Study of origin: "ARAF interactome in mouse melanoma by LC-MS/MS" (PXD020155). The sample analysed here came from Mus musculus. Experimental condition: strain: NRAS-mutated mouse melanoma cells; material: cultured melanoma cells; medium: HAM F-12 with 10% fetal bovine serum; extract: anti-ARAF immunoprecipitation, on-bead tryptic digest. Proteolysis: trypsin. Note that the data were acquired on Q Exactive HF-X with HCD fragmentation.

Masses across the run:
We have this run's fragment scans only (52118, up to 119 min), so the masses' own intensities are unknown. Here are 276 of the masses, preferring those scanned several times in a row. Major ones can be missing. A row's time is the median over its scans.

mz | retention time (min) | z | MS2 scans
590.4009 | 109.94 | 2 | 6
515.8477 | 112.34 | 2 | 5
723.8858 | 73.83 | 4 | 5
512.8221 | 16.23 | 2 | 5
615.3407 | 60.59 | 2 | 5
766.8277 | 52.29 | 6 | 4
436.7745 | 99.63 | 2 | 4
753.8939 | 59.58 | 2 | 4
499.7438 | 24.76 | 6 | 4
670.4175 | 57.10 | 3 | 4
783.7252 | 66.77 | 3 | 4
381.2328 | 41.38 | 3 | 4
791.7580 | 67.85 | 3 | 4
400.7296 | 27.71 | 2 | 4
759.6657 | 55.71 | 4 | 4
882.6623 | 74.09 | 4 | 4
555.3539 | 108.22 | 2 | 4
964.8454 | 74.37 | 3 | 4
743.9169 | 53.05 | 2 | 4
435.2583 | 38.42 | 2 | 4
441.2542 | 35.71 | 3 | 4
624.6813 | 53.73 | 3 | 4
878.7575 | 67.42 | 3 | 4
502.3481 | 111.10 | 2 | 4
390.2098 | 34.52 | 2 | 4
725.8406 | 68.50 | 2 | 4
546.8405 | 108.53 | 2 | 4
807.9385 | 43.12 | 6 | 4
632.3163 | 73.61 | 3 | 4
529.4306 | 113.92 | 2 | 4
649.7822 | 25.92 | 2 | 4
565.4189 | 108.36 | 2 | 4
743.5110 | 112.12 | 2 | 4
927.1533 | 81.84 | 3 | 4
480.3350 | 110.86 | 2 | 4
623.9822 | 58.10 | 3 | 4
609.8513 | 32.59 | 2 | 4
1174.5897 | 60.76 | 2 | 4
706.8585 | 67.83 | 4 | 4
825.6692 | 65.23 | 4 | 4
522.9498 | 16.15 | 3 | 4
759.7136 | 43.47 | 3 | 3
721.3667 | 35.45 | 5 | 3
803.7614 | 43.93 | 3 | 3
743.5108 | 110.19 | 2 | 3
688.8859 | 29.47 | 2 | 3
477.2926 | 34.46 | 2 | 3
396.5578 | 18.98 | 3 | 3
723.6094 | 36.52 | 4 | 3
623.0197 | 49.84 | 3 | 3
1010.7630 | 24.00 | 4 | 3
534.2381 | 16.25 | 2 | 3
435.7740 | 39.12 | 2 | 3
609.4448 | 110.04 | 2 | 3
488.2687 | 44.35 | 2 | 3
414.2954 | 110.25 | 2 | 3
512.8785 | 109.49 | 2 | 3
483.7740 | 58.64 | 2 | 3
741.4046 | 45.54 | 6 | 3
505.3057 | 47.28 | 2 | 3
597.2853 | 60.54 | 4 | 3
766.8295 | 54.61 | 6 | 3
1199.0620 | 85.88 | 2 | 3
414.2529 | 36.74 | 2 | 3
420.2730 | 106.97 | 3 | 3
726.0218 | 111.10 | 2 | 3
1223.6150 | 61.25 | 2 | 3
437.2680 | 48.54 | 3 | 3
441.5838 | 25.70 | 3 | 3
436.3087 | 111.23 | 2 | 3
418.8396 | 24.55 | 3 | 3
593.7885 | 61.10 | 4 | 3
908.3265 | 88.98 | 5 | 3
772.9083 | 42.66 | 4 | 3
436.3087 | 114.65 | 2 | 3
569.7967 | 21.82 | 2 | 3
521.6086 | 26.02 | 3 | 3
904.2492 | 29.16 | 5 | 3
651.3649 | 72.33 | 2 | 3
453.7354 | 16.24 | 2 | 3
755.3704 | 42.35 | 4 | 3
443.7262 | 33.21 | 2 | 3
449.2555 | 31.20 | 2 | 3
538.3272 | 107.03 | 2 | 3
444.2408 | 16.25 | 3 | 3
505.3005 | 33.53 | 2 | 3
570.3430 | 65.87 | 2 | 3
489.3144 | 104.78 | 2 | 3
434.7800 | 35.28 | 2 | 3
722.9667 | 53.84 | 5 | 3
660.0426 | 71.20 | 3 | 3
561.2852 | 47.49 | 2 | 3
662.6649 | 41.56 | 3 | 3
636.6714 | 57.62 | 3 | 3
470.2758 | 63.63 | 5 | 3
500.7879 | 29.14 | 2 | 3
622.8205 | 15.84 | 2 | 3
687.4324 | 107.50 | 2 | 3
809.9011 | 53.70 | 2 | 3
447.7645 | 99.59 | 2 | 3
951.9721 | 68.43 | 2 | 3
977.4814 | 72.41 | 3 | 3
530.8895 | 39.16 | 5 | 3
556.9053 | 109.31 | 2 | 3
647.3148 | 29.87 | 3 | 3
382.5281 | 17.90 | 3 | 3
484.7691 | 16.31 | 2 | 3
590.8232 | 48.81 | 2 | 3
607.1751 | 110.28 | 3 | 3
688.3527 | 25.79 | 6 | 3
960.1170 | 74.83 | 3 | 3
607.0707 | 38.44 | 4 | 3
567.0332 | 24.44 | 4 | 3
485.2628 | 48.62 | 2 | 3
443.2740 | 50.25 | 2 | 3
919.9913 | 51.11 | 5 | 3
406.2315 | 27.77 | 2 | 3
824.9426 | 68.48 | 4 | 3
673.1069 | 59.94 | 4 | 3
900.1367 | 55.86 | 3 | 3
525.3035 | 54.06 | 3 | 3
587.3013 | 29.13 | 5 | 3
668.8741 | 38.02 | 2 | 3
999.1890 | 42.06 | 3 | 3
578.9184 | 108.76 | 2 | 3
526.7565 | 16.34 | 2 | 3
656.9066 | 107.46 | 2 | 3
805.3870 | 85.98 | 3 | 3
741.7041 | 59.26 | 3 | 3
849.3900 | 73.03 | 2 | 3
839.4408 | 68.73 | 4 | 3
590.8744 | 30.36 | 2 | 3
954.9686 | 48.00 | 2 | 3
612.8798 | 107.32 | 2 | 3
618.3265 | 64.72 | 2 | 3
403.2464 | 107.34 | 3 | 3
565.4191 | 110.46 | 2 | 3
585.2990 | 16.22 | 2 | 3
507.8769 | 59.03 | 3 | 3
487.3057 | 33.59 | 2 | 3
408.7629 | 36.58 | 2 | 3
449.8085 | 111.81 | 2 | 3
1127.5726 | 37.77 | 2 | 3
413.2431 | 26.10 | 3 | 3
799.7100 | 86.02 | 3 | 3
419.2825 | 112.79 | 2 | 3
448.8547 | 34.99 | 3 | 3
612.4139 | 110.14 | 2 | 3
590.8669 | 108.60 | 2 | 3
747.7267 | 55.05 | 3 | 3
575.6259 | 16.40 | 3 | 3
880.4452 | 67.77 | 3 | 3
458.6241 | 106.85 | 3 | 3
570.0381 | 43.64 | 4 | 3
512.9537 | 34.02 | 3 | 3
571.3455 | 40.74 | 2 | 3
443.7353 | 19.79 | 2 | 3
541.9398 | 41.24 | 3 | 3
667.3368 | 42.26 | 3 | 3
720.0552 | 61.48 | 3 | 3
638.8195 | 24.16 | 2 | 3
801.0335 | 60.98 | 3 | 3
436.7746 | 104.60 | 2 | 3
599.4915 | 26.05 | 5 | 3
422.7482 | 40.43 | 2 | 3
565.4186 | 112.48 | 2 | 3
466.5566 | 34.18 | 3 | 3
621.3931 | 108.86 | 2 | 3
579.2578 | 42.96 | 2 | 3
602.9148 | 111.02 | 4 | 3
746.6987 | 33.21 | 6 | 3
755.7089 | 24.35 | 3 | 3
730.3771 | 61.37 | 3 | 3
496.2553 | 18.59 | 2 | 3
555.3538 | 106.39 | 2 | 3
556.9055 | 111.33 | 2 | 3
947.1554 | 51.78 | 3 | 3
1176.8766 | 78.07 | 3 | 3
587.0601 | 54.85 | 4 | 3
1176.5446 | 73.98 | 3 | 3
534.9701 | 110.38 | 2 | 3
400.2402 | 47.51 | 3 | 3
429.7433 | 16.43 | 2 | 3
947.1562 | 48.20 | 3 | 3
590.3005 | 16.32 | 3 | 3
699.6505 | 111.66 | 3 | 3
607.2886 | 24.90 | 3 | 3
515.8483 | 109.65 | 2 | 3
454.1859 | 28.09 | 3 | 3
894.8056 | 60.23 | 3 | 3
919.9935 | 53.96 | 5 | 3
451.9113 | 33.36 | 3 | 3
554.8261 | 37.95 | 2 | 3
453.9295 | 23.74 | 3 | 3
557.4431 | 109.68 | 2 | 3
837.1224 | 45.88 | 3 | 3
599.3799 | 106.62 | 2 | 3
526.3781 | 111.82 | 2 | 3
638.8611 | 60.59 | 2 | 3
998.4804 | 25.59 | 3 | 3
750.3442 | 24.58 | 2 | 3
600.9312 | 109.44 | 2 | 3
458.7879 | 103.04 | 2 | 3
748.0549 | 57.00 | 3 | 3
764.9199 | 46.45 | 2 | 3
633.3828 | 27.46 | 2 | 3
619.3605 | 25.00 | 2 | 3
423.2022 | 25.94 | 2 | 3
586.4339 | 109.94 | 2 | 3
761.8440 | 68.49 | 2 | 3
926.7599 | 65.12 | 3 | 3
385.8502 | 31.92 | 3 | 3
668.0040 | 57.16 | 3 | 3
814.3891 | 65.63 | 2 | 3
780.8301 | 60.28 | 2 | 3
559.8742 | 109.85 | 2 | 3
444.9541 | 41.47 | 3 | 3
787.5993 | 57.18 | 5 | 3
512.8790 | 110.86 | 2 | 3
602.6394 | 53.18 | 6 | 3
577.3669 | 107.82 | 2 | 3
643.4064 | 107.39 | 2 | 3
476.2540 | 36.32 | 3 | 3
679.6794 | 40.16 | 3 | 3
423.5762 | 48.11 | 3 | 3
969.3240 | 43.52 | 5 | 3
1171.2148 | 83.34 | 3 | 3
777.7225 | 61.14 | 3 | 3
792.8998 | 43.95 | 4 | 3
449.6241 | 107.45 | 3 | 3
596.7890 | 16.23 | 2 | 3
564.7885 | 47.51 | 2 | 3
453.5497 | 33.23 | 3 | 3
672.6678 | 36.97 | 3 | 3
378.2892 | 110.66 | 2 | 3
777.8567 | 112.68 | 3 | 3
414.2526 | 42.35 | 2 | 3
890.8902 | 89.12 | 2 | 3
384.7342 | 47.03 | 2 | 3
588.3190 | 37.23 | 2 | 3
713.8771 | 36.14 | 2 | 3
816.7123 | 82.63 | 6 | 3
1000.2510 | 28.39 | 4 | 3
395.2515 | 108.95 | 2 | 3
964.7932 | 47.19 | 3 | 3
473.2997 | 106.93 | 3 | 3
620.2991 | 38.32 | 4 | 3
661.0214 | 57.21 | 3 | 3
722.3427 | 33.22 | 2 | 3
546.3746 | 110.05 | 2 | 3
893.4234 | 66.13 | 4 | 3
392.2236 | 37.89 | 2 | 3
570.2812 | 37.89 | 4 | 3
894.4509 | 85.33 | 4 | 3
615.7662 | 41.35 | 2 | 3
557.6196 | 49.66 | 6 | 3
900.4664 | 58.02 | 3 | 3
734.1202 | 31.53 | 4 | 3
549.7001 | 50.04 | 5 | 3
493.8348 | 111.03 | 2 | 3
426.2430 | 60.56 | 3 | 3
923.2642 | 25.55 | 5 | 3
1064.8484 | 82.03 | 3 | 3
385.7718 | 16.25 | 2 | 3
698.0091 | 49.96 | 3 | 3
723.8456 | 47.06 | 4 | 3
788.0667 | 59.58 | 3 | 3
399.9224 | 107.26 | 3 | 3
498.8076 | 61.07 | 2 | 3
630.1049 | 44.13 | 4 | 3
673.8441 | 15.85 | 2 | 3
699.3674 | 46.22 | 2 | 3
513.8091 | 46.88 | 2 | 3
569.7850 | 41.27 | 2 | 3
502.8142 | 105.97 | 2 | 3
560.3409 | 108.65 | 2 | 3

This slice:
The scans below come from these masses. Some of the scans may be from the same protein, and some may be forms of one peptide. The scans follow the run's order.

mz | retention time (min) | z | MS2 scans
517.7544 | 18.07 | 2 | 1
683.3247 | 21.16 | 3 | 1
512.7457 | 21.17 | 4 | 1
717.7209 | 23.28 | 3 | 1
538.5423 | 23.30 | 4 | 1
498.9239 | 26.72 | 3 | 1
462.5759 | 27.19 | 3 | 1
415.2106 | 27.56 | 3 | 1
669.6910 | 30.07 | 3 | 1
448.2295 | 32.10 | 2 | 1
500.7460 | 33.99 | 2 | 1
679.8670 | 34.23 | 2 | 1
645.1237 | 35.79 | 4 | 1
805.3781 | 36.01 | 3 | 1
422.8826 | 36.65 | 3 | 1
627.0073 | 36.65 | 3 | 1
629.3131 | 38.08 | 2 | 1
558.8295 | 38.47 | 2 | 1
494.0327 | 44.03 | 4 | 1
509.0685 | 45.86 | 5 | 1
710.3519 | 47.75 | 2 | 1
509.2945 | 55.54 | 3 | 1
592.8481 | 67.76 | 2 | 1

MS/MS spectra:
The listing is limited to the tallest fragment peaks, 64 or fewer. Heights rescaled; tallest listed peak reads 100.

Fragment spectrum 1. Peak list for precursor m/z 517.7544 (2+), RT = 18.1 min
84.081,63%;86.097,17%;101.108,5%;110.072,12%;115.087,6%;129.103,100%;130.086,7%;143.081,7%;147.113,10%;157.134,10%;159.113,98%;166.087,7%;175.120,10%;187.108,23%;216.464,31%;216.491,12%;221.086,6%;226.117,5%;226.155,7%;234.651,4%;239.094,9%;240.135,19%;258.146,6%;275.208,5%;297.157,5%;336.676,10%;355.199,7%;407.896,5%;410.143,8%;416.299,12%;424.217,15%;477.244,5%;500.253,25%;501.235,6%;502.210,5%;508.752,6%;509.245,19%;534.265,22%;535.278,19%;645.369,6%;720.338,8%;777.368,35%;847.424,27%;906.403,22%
Marked peaks: {"84.08": "imm. K-NH3", "777.37": "y8", "534.27": "y6", "906.40": "y9", "509.25": "precursor-NH3²⁺", "240.14": "b2-H2O", "175.12": "y1", "720.34": "y7", "508.75": "precursor-H2O²⁺", "258.15": "b2", "477.24": "y5", "297.16": "b3-H2O", "101.11": "a1"}
Ranked matches:
1) KEGWGGGSTR (0.99)
Protein: a variant or close relative of Unconventional myosin-If (Myo1f, P70248)

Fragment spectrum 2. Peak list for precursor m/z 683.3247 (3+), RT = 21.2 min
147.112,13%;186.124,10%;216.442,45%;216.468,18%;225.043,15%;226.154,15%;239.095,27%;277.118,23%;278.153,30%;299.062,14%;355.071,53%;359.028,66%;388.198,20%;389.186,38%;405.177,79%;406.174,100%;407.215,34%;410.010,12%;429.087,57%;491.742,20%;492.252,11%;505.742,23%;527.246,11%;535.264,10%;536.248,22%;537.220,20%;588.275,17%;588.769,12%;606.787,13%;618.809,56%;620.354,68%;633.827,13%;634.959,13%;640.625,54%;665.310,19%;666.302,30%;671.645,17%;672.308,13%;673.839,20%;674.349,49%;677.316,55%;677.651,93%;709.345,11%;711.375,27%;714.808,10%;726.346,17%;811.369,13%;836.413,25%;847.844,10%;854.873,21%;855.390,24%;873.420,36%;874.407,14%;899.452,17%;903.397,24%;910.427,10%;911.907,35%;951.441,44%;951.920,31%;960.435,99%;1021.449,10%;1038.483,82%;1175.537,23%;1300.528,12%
Marked peaks: {"960.44": "y17²⁺", "677.65": "precursor-NH3³⁺", "1038.48": "y9", "620.35": "y5", "677.32": "precursor-H2O³⁺", "640.63": "y17³⁺", "951.44": "y8", "873.42": "b8", "911.91": "y16²⁺", "951.92": "y17-NH3²⁺", "836.41": "y7", "903.40": "y16-NH3²⁺", "505.74": "b9²⁺", "1175.54": "y10", "536.25": "internal TDYR", "854.87": "y15²⁺", "726.35": "b7", "588.28": "y10²⁺", "226.15": "b2", "147.11": "y1", "811.37": "y14²⁺", "1021.45": "y9-NH3", "714.81": "b13²⁺"}
Ranked matches:
1) KPNSGQNFHSDTDYRGPK (0.99)
Protein: OTU domain-containing protein 4 (Otud4, B2RRE7)

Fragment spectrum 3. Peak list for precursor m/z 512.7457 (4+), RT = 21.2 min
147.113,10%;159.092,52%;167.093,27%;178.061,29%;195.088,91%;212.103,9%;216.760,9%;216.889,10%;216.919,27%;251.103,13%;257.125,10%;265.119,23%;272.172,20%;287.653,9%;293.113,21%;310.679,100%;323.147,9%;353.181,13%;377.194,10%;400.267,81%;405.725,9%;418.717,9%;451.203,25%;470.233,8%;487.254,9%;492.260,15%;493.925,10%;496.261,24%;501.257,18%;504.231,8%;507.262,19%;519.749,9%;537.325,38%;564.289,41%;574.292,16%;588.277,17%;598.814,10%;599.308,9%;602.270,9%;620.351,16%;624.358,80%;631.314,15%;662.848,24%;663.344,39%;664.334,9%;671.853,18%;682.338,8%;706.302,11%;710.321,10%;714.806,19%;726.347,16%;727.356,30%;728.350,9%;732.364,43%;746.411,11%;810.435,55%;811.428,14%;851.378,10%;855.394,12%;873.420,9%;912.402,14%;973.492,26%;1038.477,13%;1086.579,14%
The same neutral mass as scan 2, at another charge and at about the same time. Recurring here: that scan's b7, b8, b13²⁺, y1, y5, y9 and y10²⁺.
Marked peaks: {"310.68": "y5²⁺", "714.81": "b13²⁺", "588.28": "y10²⁺", "620.35": "y5", "726.35": "b7", "1038.48": "y9", "855.39": "b8-H2O", "706.30": "b13-NH3²⁺", "147.11": "y1", "710.32": "y12-NH3²⁺", "418.72": "y7²⁺", "602.27": "b16³⁺", "873.42": "b8", "519.75": "y9²⁺"}
Ranked matches:
1) KPNSGQNFHSDTDYRGPK (0.90)
Protein: OTU domain-containing protein 4 (Otud4, B2RRE7)
Likely interfering peptide: GHQQLYWSHPRK (3+), giving b2 195.09, b3 323.15, y3 400.27, b4 451.20, y4 537.33, b5 564.29, y5 624.36, b6 727.36, y6 810.44, y8 1086.58

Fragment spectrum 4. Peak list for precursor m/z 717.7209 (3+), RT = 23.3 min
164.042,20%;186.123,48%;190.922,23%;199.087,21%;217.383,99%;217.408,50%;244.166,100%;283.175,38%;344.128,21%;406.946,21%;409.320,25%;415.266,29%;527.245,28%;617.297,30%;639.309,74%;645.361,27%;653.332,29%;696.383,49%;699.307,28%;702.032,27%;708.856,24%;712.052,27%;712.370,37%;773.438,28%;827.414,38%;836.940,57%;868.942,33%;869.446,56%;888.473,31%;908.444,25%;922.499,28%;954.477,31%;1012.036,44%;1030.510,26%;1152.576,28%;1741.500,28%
Marked peaks: {"244.17": "y2", "836.94": "y15-CH4SO²⁺", "869.45": "b8-NH3", "696.38": "precursor-CH4SO³⁺", "1012.04": "y18²⁺", "283.18": "internal GKP", "868.94": "y15²⁺", "888.47": "y8", "415.27": "b4", "773.44": "y7", "1152.58": "y10", "712.05": "precursor-NH3³⁺", "645.36": "y6"}
Ranked matches:
1) KTGKPM(+15.99)INLYTDKDTGKPK (0.90)
Protein: TAF15 RNA polymerase II, TATA box binding protein (TBP)-associated factor (Taf15, Q8BQ46)

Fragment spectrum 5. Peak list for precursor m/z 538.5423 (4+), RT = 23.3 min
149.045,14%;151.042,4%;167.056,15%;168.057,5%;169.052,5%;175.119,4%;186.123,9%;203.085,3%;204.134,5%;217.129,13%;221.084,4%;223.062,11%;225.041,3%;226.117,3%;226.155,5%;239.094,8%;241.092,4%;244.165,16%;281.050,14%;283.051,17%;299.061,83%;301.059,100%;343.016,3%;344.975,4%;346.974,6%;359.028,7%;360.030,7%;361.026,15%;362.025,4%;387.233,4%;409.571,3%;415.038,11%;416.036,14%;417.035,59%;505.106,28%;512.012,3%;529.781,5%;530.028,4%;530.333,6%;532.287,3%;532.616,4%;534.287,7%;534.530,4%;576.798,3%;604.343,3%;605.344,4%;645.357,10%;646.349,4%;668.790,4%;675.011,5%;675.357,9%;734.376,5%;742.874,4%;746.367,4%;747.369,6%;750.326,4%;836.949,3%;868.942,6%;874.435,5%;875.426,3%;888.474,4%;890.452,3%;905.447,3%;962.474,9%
The same neutral mass as scan 4, in a different charge state and at about the same time. Shared peaks include scan 4's y2, y6, y8 and y15²⁺.
Marked peaks: {"244.17": "y2", "645.36": "y6", "534.29": "precursor-NH3⁴⁺", "868.94": "y15²⁺", "530.33": "y5", "675.01": "y18³⁺", "226.16": "y2-H2O", "387.23": "y7²⁺", "888.47": "y8", "836.95": "y15-CH4SO²⁺", "890.45": "b16²⁺", "576.80": "y10²⁺"}
Ranked matches:
1) KTGKPM(+15.99)INLYTDKDTGKPK (0.90)
Protein: TAF15 RNA polymerase II, TATA box binding protein (TBP)-associated factor (Taf15, Q8BQ46)

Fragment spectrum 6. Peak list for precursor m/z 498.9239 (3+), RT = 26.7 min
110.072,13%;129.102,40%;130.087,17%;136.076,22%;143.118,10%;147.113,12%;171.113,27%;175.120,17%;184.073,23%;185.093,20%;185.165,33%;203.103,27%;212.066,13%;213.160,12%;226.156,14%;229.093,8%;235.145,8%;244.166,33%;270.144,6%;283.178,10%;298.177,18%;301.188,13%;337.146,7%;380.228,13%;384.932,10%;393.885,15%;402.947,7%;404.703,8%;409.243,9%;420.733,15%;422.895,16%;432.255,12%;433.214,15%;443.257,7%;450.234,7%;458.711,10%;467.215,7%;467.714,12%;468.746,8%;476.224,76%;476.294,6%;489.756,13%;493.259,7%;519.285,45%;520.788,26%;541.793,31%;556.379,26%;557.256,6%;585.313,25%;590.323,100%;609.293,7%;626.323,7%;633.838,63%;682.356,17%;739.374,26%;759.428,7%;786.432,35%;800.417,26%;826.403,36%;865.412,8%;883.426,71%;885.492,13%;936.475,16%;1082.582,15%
Marked peaks: {"633.84": "y10²⁺", "520.79": "y8²⁺", "585.31": "y9²⁺", "175.12": "y1", "422.90": "y10³⁺", "420.73": "y6²⁺", "110.07": "imm. H", "212.07": "b2-NH3", "229.09": "b2"}
Ranked matches:
1) NNPESLPQHFRR (0.90)
Protein: LIM domain and actin-binding protein 1 (Lima1, Q9ERG0)
Likely interfering peptide: IGSGYSGTVR (2+), giving b2 171.11, y4 432.26, y5 519.29, y6 682.36, y7 739.37, y8 826.40, y9 883.43

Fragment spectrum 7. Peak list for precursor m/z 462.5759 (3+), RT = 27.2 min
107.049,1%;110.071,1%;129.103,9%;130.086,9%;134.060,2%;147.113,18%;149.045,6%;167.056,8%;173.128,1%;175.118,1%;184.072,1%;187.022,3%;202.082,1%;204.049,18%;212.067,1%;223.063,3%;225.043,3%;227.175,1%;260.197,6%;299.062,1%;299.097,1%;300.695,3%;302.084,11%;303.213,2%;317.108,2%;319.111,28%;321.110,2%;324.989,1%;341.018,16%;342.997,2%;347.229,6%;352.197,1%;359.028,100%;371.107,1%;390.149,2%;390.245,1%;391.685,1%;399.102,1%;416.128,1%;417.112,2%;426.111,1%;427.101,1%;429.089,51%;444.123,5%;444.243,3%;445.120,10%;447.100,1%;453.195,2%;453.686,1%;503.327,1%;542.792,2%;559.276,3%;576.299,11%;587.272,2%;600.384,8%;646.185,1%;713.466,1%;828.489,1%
Marked peaks: {"147.11": "y1", "130.09": "y1-NH3", "129.10": "y1-H2O", "600.38": "y5", "300.70": "y5²⁺", "303.21": "y2", "503.33": "y4", "828.49": "y7", "713.47": "y6", "390.25": "y3", "212.07": "b2-NH3"}
Ranked matches:
1) NNGNSADLPLSRK (0.90)
Protein: OTU domain-containing protein 4 (Otud4, B2RRE7)

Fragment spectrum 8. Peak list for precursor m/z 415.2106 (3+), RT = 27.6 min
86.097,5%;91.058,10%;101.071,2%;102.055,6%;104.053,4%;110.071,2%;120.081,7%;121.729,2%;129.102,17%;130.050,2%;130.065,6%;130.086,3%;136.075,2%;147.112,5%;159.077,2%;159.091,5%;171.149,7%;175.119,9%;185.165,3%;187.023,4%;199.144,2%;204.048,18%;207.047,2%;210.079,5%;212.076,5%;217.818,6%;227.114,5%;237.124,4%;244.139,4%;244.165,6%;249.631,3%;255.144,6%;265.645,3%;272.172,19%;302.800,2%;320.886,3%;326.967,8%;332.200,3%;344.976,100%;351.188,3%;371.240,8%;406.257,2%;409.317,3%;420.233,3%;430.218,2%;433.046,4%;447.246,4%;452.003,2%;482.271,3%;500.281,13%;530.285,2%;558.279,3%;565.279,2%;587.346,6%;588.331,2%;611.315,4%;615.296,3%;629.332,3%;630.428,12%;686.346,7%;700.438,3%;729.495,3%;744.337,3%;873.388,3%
Marked peaks: {"272.17": "y2", "500.28": "y4", "175.12": "y1", "371.24": "y3", "686.35": "y6", "102.06": "imm. E", "255.14": "y2-NH3", "159.09": "imm. W", "227.11": "b2-NH3", "244.14": "b2", "611.32": "y5-H2O", "615.30": "b5", "558.28": "b4", "482.27": "y4-H2O", "873.39": "b7", "744.34": "b6", "629.33": "y5", "530.29": "a4", "430.22": "b3", "101.07": "imm. Q"}
Ranked matches:
1) SRWQGEEVPR (0.99)
Protein: LIM domain and actin-binding protein 1 (Lima1, Q9ERG0)

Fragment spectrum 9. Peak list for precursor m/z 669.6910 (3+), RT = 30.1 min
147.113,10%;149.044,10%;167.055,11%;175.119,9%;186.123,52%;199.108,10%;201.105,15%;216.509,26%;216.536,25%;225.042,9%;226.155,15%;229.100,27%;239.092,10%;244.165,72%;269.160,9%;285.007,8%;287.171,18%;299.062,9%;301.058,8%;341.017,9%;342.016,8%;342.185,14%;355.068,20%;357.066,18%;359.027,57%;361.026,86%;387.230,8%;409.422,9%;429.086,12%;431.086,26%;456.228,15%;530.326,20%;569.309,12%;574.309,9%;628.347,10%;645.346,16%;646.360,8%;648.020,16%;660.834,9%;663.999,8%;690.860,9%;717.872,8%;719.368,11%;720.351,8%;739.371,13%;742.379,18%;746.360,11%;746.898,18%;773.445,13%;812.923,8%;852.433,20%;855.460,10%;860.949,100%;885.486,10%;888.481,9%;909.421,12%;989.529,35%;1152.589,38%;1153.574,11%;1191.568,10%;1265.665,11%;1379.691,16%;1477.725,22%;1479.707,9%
Compared with scan 5, this peptide measures about 144.09 Da lighter. Recurring here: that scan's y2, y5, y6, y7²⁺ and y8.
Marked peaks: {"860.95": "y15²⁺", "244.17": "y2", "186.12": "internal GK", "1152.59": "y10", "989.53": "y9", "229.10": "internal PM", "1477.73": "b13", "530.33": "y5", "852.43": "y15-NH3²⁺", "287.17": "b3", "742.38": "b7", "746.90": "y13²⁺", "1379.69": "y12", "645.35": "y6", "201.11": "internal PM-CO", "226.16": "y2-H2O", "456.23": "internal PMIN", "342.19": "internal PMI", "773.45": "y7", "739.37": "b13²⁺", "569.31": "internal PMINL", "1265.67": "y11", "147.11": "y1", "628.35": "b6", "855.46": "b8", "888.48": "y8", "269.16": "b3-H2O", "387.23": "y7²⁺"}
Ranked matches:
1) TGKPMINLYTDKDTGKPK (0.99)
Protein: TAF15 RNA polymerase II, TATA box binding protein (TBP)-associated factor (Taf15, Q8BQ46)

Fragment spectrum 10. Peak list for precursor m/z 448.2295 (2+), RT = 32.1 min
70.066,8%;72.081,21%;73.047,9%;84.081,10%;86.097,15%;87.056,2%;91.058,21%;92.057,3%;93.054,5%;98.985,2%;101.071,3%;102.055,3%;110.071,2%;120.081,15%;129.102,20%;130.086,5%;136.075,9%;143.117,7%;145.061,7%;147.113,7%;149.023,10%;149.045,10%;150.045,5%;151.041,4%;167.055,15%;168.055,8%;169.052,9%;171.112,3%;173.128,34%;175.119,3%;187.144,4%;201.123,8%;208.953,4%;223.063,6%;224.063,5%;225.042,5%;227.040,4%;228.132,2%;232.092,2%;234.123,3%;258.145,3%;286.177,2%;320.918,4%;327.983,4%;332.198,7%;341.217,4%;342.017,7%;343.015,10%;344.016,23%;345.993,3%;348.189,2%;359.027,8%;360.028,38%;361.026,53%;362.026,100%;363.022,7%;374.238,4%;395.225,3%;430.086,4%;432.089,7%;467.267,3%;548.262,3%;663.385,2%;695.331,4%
Marked peaks: {"173.13": "a2", "129.10": "y1-H2O", "86.10": "imm. L/I", "120.08": "imm. F", "84.08": "imm. K-NH3", "201.12": "b2", "147.11": "y1", "130.09": "y1-NH3", "695.33": "y6", "548.26": "b5", "102.06": "imm. E", "348.19": "b3", "87.06": "imm. N"}
Ranked matches:
1) SLFAENSK (0.90)
Protein: Putative ATP-dependent RNA helicase DHX57 (Dhx57, Q6P5D3)

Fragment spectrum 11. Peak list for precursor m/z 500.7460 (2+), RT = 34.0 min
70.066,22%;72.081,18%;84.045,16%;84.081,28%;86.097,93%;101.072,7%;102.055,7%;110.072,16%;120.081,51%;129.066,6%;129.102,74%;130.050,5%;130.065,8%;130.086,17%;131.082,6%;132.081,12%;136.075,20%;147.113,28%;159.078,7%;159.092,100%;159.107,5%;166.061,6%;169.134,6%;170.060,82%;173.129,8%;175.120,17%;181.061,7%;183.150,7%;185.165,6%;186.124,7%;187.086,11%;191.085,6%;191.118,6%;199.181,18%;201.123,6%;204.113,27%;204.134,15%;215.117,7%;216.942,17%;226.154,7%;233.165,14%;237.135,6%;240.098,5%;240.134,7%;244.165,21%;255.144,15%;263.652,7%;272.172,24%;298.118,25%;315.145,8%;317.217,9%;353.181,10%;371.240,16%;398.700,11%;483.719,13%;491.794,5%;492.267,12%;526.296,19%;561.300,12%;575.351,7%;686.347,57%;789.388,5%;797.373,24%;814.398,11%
Against scan 8, this peptide measures about 243.13 Da lighter. Recurring here: scan 8's y1, y2, y3 and y6. Moved by the same mass: that scan's b4 to 315.15 (b2 here).
Marked peaks: {"159.09": "imm. W", "686.35": "y6", "298.12": "b2-NH3", "797.37": "y7-NH3", "272.17": "y2", "70.07": "imm. P", "72.08": "imm. V", "175.12": "y1", "371.24": "y3", "84.05": "imm. E-H2O", "255.14": "y2-NH3", "814.40": "y7", "398.70": "y7-H2O²⁺", "315.15": "b2", "101.07": "imm. Q", "102.06": "imm. E"}
Ranked matches:
1) WQGEEVPR (0.99)
Protein: LIM domain and actin-binding protein 1 (Lima1, Q9ERG0)

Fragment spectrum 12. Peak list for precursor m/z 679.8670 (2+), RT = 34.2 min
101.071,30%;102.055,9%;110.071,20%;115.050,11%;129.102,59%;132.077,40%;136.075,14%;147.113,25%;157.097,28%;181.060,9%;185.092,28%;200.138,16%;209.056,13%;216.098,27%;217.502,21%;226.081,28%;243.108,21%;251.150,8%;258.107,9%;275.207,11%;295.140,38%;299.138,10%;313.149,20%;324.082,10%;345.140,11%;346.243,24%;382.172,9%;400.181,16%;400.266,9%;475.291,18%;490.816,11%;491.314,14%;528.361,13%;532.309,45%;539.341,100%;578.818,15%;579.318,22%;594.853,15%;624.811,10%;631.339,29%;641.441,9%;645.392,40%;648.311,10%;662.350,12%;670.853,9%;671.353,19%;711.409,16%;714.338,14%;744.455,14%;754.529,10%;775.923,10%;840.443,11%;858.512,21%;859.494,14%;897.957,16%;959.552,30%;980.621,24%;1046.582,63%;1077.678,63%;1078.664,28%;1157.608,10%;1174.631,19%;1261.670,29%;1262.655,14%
Marked peaks: {"129.10": "y1-H2O", "532.31": "y4", "645.39": "y5", "101.07": "a1", "147.11": "y1", "671.35": "precursor-NH3²⁺", "714.34": "b6", "670.85": "precursor-H2O²⁺", "102.06": "imm. E"}
Ranked matches:
1) QKLDNDLKQEK (0.90)
Protein: Limbin (Evc2, Q8K1G2)
Likely interfering peptide: NQDEESQEPPELLKRPK (3+), giving b2 243.11, y3 400.27, y4 528.36, y6 754.53, y8 980.62, y9 1077.68

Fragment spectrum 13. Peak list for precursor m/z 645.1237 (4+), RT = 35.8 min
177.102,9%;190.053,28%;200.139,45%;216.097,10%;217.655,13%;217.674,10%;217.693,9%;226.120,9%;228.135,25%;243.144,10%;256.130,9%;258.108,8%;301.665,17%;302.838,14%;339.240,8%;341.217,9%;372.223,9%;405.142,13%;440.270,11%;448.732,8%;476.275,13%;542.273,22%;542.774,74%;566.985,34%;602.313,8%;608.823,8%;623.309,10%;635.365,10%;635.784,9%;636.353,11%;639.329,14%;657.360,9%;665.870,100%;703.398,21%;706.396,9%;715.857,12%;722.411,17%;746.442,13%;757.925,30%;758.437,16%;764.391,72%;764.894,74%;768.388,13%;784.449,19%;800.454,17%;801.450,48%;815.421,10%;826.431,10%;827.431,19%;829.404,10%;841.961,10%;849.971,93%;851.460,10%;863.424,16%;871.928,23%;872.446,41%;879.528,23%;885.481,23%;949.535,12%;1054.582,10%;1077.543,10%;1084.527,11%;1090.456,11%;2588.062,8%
Marked peaks: {"665.87": "y12²⁺", "849.97": "y16²⁺", "801.45": "y15²⁺", "200.14": "a2", "566.99": "y16³⁺", "757.93": "y14²⁺", "228.14": "b2", "885.48": "y17²⁺", "879.53": "b8", "703.40": "y20³⁺", "722.41": "y13²⁺", "301.67": "y6²⁺", "949.54": "y18²⁺", "440.27": "b8²⁺", "256.13": "internal APS", "657.36": "y12-NH3²⁺", "339.24": "internal KPI", "608.82": "y11-NH3²⁺"}
Ranked matches:
1) NLNKPIKAPSALPPRLQHPSSGVR (0.90)
Protein: OTU domain-containing protein 4 (Otud4, B2RRE7)

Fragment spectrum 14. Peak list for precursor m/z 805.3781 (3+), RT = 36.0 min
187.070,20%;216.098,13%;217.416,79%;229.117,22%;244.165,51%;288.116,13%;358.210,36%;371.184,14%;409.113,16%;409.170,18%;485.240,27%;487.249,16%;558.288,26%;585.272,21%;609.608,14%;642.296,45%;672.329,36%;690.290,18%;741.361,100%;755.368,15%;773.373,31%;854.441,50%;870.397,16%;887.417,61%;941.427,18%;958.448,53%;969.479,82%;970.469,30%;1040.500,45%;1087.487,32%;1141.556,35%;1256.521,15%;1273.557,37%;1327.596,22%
Marked peaks: {"741.36": "b8", "969.48": "b10", "887.42": "y8", "958.45": "y9", "244.17": "y2", "854.44": "b9", "642.30": "b7", "1040.50": "b11", "1273.56": "y12", "358.21": "y3", "672.33": "y6", "1141.56": "b12", "1087.49": "y10", "773.37": "y7", "485.24": "b10²⁺", "558.29": "y5", "229.12": "internal LD", "585.27": "b6", "187.07": "internal DA", "941.43": "y9-NH3", "870.40": "y8-NH3", "487.25": "y4", "1256.52": "y12-NH3", "755.37": "y7-H2O", "371.18": "b8²⁺", "216.10": "internal NT", "288.12": "internal DAT"}
Ranked matches:
1) RAQGGDGVLDATGEEANTNAENPK (0.99)
Protein: Putative ATP-dependent RNA helicase DHX57 (Dhx57, Q6P5D3)

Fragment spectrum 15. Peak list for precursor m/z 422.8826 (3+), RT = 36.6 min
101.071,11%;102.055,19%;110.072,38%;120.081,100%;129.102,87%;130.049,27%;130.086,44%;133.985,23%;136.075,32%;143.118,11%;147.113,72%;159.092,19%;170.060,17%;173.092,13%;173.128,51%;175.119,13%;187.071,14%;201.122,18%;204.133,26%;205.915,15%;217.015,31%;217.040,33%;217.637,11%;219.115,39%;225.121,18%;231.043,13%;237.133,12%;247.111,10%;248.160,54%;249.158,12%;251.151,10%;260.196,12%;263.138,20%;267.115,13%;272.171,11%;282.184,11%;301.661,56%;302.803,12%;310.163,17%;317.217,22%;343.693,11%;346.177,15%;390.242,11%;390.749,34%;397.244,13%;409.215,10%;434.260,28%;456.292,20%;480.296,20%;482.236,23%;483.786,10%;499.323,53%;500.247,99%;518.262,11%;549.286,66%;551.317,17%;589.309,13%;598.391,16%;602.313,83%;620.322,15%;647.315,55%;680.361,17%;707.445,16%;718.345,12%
Marked peaks: {"120.08": "imm. F", "500.25": "b4", "129.10": "y1-H2O", "602.31": "y6-H2O", "147.11": "y1", "549.29": "y5", "301.66": "y6-H2O²⁺", "647.32": "b5", "248.16": "y2", "173.13": "internal VT-CO", "130.09": "y1-NH3", "434.26": "y4", "482.24": "b4-H2O", "102.06": "a1", "201.12": "internal VT", "620.32": "y6", "187.07": "internal AD", "718.35": "b6", "217.64": "y4²⁺"}
Ranked matches:
1) ERVDFADSVTK (0.99)
Protein: Unconventional myosin-If (Myo1f, P70248)
Likely interfering peptide: M(+15.99)KEIAEAYLGK (3+), giving y2 204.13, y3 317.22, b4 518.26, y5 551.32, y6 680.36

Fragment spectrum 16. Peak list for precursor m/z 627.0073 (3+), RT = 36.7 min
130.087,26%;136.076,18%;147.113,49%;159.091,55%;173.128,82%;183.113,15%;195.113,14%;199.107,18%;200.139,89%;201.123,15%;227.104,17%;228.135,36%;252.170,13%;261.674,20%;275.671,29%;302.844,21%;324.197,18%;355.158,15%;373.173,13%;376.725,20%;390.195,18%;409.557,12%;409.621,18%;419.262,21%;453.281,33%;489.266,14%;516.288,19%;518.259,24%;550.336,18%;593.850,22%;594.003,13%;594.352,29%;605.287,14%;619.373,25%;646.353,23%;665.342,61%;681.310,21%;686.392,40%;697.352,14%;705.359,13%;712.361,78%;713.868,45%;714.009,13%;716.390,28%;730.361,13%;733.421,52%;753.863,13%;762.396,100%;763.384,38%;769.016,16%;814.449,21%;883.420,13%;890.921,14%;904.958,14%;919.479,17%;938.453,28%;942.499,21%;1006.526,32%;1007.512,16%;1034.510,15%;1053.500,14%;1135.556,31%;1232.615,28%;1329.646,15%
Marked peaks: {"762.40": "y14²⁺", "200.14": "a2", "173.13": "internal TV-CO", "665.34": "y12²⁺", "159.09": "imm. W", "733.42": "y7", "147.11": "y1", "713.87": "y13²⁺", "228.14": "b2", "453.28": "b4", "1006.53": "y9", "1135.56": "y10", "275.67": "b5²⁺", "1232.62": "y11", "716.39": "y7-NH3", "130.09": "y1-NH3", "619.37": "y6", "518.26": "internal PPPPE", "419.26": "y4", "942.50": "b9-H2O", "199.11": "internal PE-CO", "550.34": "b5", "324.20": "b6²⁺", "227.10": "internal PE", "183.11": "internal TV-H2O", "201.12": "internal TV", "195.11": "internal PP", "705.36": "y13-NH3²⁺"}
Ranked matches:
1) NLKPPPPESWNTVSGKK (0.99)
Protein: OTU domain-containing protein 4 (Otud4, B2RRE7)

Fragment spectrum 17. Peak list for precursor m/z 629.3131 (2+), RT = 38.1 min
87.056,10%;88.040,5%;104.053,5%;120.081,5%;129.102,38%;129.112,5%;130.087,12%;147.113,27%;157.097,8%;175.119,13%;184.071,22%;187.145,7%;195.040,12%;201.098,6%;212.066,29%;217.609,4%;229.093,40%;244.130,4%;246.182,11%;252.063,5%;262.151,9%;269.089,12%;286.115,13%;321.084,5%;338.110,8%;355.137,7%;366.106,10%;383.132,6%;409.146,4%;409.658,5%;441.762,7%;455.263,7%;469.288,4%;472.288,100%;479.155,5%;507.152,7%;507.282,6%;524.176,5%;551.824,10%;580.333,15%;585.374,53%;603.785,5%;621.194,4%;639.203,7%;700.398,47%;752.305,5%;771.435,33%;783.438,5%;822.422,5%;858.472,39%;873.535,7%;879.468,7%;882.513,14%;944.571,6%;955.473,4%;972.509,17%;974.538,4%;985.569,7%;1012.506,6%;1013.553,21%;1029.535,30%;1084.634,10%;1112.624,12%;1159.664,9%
Compared with scan 7, this peptide measures about 128.09 Da lighter. Shifted by that mass: that scan's y2 to 175.12 (y1 here), y3 to 262.15 (y2 here), y5 to 472.29 (y4 here), y6 to 585.37 (y5 here), y7 to 700.40 (y6 here).
Marked peaks: {"472.29": "y4", "585.37": "y5", "700.40": "y6", "229.09": "b2", "858.47": "y8", "771.44": "y7", "1029.54": "y10", "212.07": "b2-NH3", "972.51": "y9", "286.12": "b3", "175.12": "y1", "269.09": "b3-NH3", "87.06": "a1", "262.15": "y2", "455.26": "y4-NH3", "1012.51": "y10-NH3", "383.13": "b4-NH3", "201.10": "a2", "129.11": "imm. R", "88.04": "imm. D", "955.47": "y9-NH3"}
Ranked matches:
1) NNGNSADLPLSR (0.99)
Protein: OTU domain-containing protein 4 (Otud4, B2RRE7)
Likely interfering peptide: VGSAALRVQMVK (2+), giving y1 147.11, b2 157.10, b3 244.13, y2 246.18, y7 873.54, b9 882.51, y8 944.57, b10 1013.55, b11 1112.62, y11 1159.66

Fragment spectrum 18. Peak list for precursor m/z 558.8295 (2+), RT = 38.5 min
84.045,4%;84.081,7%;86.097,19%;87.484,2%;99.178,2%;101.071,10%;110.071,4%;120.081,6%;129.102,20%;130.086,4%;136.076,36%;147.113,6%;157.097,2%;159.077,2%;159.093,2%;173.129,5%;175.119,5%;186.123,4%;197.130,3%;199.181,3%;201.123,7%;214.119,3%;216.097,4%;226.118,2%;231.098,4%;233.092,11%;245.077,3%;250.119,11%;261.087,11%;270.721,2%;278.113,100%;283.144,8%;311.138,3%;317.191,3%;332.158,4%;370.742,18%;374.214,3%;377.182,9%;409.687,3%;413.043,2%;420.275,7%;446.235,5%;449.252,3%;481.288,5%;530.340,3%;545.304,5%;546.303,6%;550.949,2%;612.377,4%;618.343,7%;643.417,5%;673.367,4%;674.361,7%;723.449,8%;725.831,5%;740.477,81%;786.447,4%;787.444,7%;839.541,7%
Marked peaks: {"278.11": "b2", "740.48": "y6", "136.08": "imm. Y", "129.10": "y1-H2O", "86.10": "imm. L/I", "370.74": "y6²⁺", "250.12": "a2", "261.09": "b2-NH3", "377.18": "b3", "723.45": "y6-NH3", "839.54": "y7", "420.28": "y7²⁺", "84.08": "imm. K-NH3", "147.11": "y1", "481.29": "internal PLNR", "186.12": "internal NV-CO", "130.09": "y1-NH3", "197.13": "internal VP", "530.34": "y4", "214.12": "internal NV"}
Ranked matches:
1) YNVPLNRLK (0.99)
Protein: LIM domain and actin-binding protein 1 (Lima1, Q9ERG0)
Likely interfering peptide: LSQLQVEAAR (2+), giving y1 175.12, b2 201.12, y3 317.19, y4 446.24, y5 545.30, y6 673.37, y7 786.45

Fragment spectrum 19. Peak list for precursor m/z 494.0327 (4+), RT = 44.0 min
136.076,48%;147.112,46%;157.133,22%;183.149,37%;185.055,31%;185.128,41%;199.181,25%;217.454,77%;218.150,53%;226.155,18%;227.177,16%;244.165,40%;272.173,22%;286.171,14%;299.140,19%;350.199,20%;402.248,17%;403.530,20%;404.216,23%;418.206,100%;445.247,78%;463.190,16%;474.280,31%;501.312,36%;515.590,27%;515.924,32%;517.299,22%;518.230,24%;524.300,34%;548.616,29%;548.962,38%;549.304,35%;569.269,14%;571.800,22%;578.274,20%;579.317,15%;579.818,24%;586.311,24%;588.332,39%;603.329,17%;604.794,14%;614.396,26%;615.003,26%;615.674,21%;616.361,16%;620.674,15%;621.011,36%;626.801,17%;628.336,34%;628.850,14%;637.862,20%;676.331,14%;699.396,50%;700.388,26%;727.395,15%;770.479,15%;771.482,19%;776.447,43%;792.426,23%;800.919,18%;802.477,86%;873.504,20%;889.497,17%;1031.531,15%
Marked peaks: {"699.40": "b6", "147.11": "y1", "244.17": "y2", "588.33": "y10²⁺", "524.30": "y9²⁺", "474.28": "b4", "579.82": "y10-NH3²⁺", "792.43": "b14-H2O²⁺", "350.20": "b6²⁺", "637.86": "y11²⁺", "226.16": "y2-H2O", "620.67": "y16³⁺", "579.32": "y10-H2O²⁺", "286.17": "b5²⁺", "628.85": "y11-H2O²⁺"}
Ranked matches:
1) LGRFPQVQAFVRSDKPK (0.99)
Protein: Selenoprotein F (Selenof, Q9ERR7)

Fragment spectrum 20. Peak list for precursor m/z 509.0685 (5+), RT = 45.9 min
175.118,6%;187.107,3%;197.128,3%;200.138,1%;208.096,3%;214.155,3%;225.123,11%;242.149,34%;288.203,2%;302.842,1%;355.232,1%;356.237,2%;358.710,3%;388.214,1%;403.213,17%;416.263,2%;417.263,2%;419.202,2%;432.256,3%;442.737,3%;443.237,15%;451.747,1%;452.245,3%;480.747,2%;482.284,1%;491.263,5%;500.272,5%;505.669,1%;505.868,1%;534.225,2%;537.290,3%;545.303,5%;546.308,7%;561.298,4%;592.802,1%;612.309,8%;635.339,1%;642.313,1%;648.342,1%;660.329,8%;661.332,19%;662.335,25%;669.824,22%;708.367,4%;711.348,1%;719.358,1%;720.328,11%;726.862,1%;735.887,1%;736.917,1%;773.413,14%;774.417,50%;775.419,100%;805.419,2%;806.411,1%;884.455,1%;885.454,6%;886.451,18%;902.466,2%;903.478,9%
Marked peaks: no ion series assigned
Ranked matches: unassigned
A peptide near this m/z would explain some peaks: SVDFRDPFEKER (3+), giving y1 175.12, b2 187.11, y3 432.26, y4 561.30, y5 708.37, b6 720.33, y6 805.42

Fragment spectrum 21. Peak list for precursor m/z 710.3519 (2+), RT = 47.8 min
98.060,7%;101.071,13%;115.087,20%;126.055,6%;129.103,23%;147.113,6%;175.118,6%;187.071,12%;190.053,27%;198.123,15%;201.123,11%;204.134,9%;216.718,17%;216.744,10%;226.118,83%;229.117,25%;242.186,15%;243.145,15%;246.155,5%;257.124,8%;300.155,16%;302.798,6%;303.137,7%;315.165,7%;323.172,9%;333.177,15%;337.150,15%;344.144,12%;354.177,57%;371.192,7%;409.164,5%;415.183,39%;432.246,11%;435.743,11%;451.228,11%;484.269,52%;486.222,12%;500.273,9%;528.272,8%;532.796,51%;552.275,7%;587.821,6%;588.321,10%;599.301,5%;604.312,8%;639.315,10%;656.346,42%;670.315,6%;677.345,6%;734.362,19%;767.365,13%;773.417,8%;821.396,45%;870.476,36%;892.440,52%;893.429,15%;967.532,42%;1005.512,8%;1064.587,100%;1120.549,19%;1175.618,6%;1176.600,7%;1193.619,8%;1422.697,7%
Marked peaks: {"892.44": "y10", "821.40": "y9", "415.18": "b4", "129.10": "y1-H2O", "734.36": "y8", "1120.55": "y12", "300.16": "b3", "333.18": "y3", "187.07": "b2", "344.14": "internal DID", "432.25": "y4", "204.13": "y2", "500.27": "a5", "1005.51": "y11", "528.27": "b5", "315.17": "y3-H2O", "147.11": "y1", "677.35": "y7", "599.30": "b6"}
Ranked matches:
1) ADIDLASGSSAVEGK (0.99)
Protein: OTU domain-containing protein 4 (Otud4, B2RRE7)

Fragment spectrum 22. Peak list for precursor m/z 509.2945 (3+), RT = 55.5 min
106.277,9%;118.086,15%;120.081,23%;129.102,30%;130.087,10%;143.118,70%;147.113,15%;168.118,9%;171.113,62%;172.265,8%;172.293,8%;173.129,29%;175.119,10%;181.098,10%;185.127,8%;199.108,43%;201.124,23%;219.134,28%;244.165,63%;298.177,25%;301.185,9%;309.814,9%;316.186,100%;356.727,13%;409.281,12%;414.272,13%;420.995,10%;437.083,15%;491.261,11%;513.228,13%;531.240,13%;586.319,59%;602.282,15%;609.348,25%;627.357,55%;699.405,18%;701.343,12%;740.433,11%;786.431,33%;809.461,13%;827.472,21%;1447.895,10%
Marked peaks: {"244.17": "y2", "586.32": "y6", "627.36": "b7", "786.43": "y8", "129.10": "y1-H2O", "609.35": "b7-H2O", "827.47": "b9", "699.41": "y7", "147.11": "y1", "809.46": "b9-H2O", "414.27": "y4", "740.43": "b8", "130.09": "y1-NH3"}
Ranked matches:
1) AGGRALTISIGDGLPK (0.90)
Protein: a variant or close relative of Unconventional myosin-If (Myo1f, P70248)

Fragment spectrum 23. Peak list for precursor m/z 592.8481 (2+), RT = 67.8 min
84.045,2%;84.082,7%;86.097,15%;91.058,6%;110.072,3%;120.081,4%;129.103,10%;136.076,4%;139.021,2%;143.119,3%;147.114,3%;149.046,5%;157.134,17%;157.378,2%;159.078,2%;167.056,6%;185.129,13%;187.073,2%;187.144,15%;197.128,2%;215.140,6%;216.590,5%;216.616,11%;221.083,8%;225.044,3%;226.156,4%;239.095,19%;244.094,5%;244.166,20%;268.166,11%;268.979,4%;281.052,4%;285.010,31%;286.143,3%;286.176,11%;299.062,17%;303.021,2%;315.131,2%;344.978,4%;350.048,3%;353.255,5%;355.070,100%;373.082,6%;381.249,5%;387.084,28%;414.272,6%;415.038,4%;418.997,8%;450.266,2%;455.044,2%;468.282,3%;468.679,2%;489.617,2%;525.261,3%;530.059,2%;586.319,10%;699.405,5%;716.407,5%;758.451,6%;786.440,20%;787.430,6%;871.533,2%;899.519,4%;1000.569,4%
Relative to scan 22, the neutral mass is about 341.18 Da lighter. Recurring here: that scan's y1, y2, y4, y6, y7 and y8. Shifted by that mass: that scan's b7 to 286.18 (b3 here).
Marked peaks: {"244.17": "y2", "786.44": "y8", "157.13": "a2", "86.10": "imm. L/I", "185.13": "b2", "286.18": "b3", "268.17": "b3-H2O", "129.10": "y1-H2O", "586.32": "y6", "84.08": "imm. K-NH3", "414.27": "y4", "699.41": "y7", "381.25": "b4-H2O", "899.52": "y9", "1000.57": "y10", "226.16": "y2-H2O", "147.11": "y1", "468.28": "b5-H2O", "450.27": "y9²⁺"}
Ranked matches:
1) ALTISIGDGLPK (0.99)
Protein: a variant or close relative of Unconventional myosin-If (Myo1f, P70248)

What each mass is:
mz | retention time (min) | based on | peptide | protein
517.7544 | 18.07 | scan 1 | KEGWGGGSTR | a variant or close relative of Myo1f
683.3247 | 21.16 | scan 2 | KPNSGQNFHSDTDYRGPK | Otud4
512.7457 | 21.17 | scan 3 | KPNSGQNFHSDTDYRGPK | Otud4
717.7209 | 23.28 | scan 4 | KTGKPM(+15.99)INLYTDKDTGKPK | Taf15
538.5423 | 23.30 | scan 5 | KTGKPM(+15.99)INLYTDKDTGKPK | Taf15
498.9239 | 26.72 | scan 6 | NNPESLPQHFRR | Lima1
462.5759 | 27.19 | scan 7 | NNGNSADLPLSRK | Otud4
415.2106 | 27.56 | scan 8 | SRWQGEEVPR | Lima1
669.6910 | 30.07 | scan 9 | TGKPMINLYTDKDTGKPK | Taf15
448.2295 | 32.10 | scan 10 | SLFAENSK | Dhx57
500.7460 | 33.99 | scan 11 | WQGEEVPR | Lima1
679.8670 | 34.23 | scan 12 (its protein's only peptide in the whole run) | QKLDNDLKQEK | Evc2 (rests on one peptide)
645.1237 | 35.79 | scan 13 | NLNKPIKAPSALPPRLQHPSSGVR | Otud4
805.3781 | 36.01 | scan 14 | RAQGGDGVLDATGEEANTNAENPK | Dhx57
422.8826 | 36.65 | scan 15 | ERVDFADSVTK | Myo1f
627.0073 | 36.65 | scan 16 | NLKPPPPESWNTVSGKK | Otud4
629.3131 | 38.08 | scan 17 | NNGNSADLPLSR | Otud4
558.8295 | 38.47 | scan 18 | YNVPLNRLK | Lima1
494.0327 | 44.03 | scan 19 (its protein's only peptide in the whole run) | LGRFPQVQAFVRSDKPK | Selenof (rests on one peptide)
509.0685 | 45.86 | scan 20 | no label | -
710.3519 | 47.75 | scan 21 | ADIDLASGSSAVEGK | Otud4
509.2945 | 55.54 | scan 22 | AGGRALTISIGDGLPK | a variant or close relative of Myo1f
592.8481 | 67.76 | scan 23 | ALTISIGDGLPK | a variant or close relative of Myo1f

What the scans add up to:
- Scans 1, 15, 22 and 23: 4 peptides of Unconventional myosin-If (Myo1f, P70248) or of its close relatives.
- Scans 2, 3, 7, 13, 16, 17 and 21: 6 peptides of OTU domain-containing protein 4 (Otud4, B2RRE7). These scans cover residues 232-244, 327-343, 346-387 and 940-954 of its 1107 residues.
- Scans 4, 5 and 9: 2 peptides of TAF15 RNA polymerase II, TATA box binding protein (TBP)-associated factor (Taf15, Q8BQ46). These scans cover residues 263-281 of its 557 residues.
- Scans 6, 8, 11 and 18: 4 peptides of LIM domain and actin-binding protein 1 (Lima1, Q9ERG0). These scans cover residues 55-66, 190-198 and 650-659 of its 753 residues.
- Scans 10 and 14: 2 peptides of Putative ATP-dependent RNA helicase DHX57 (Dhx57, Q6P5D3). These scans cover residues 514-521 and 1190-1213 of its 1388 residues.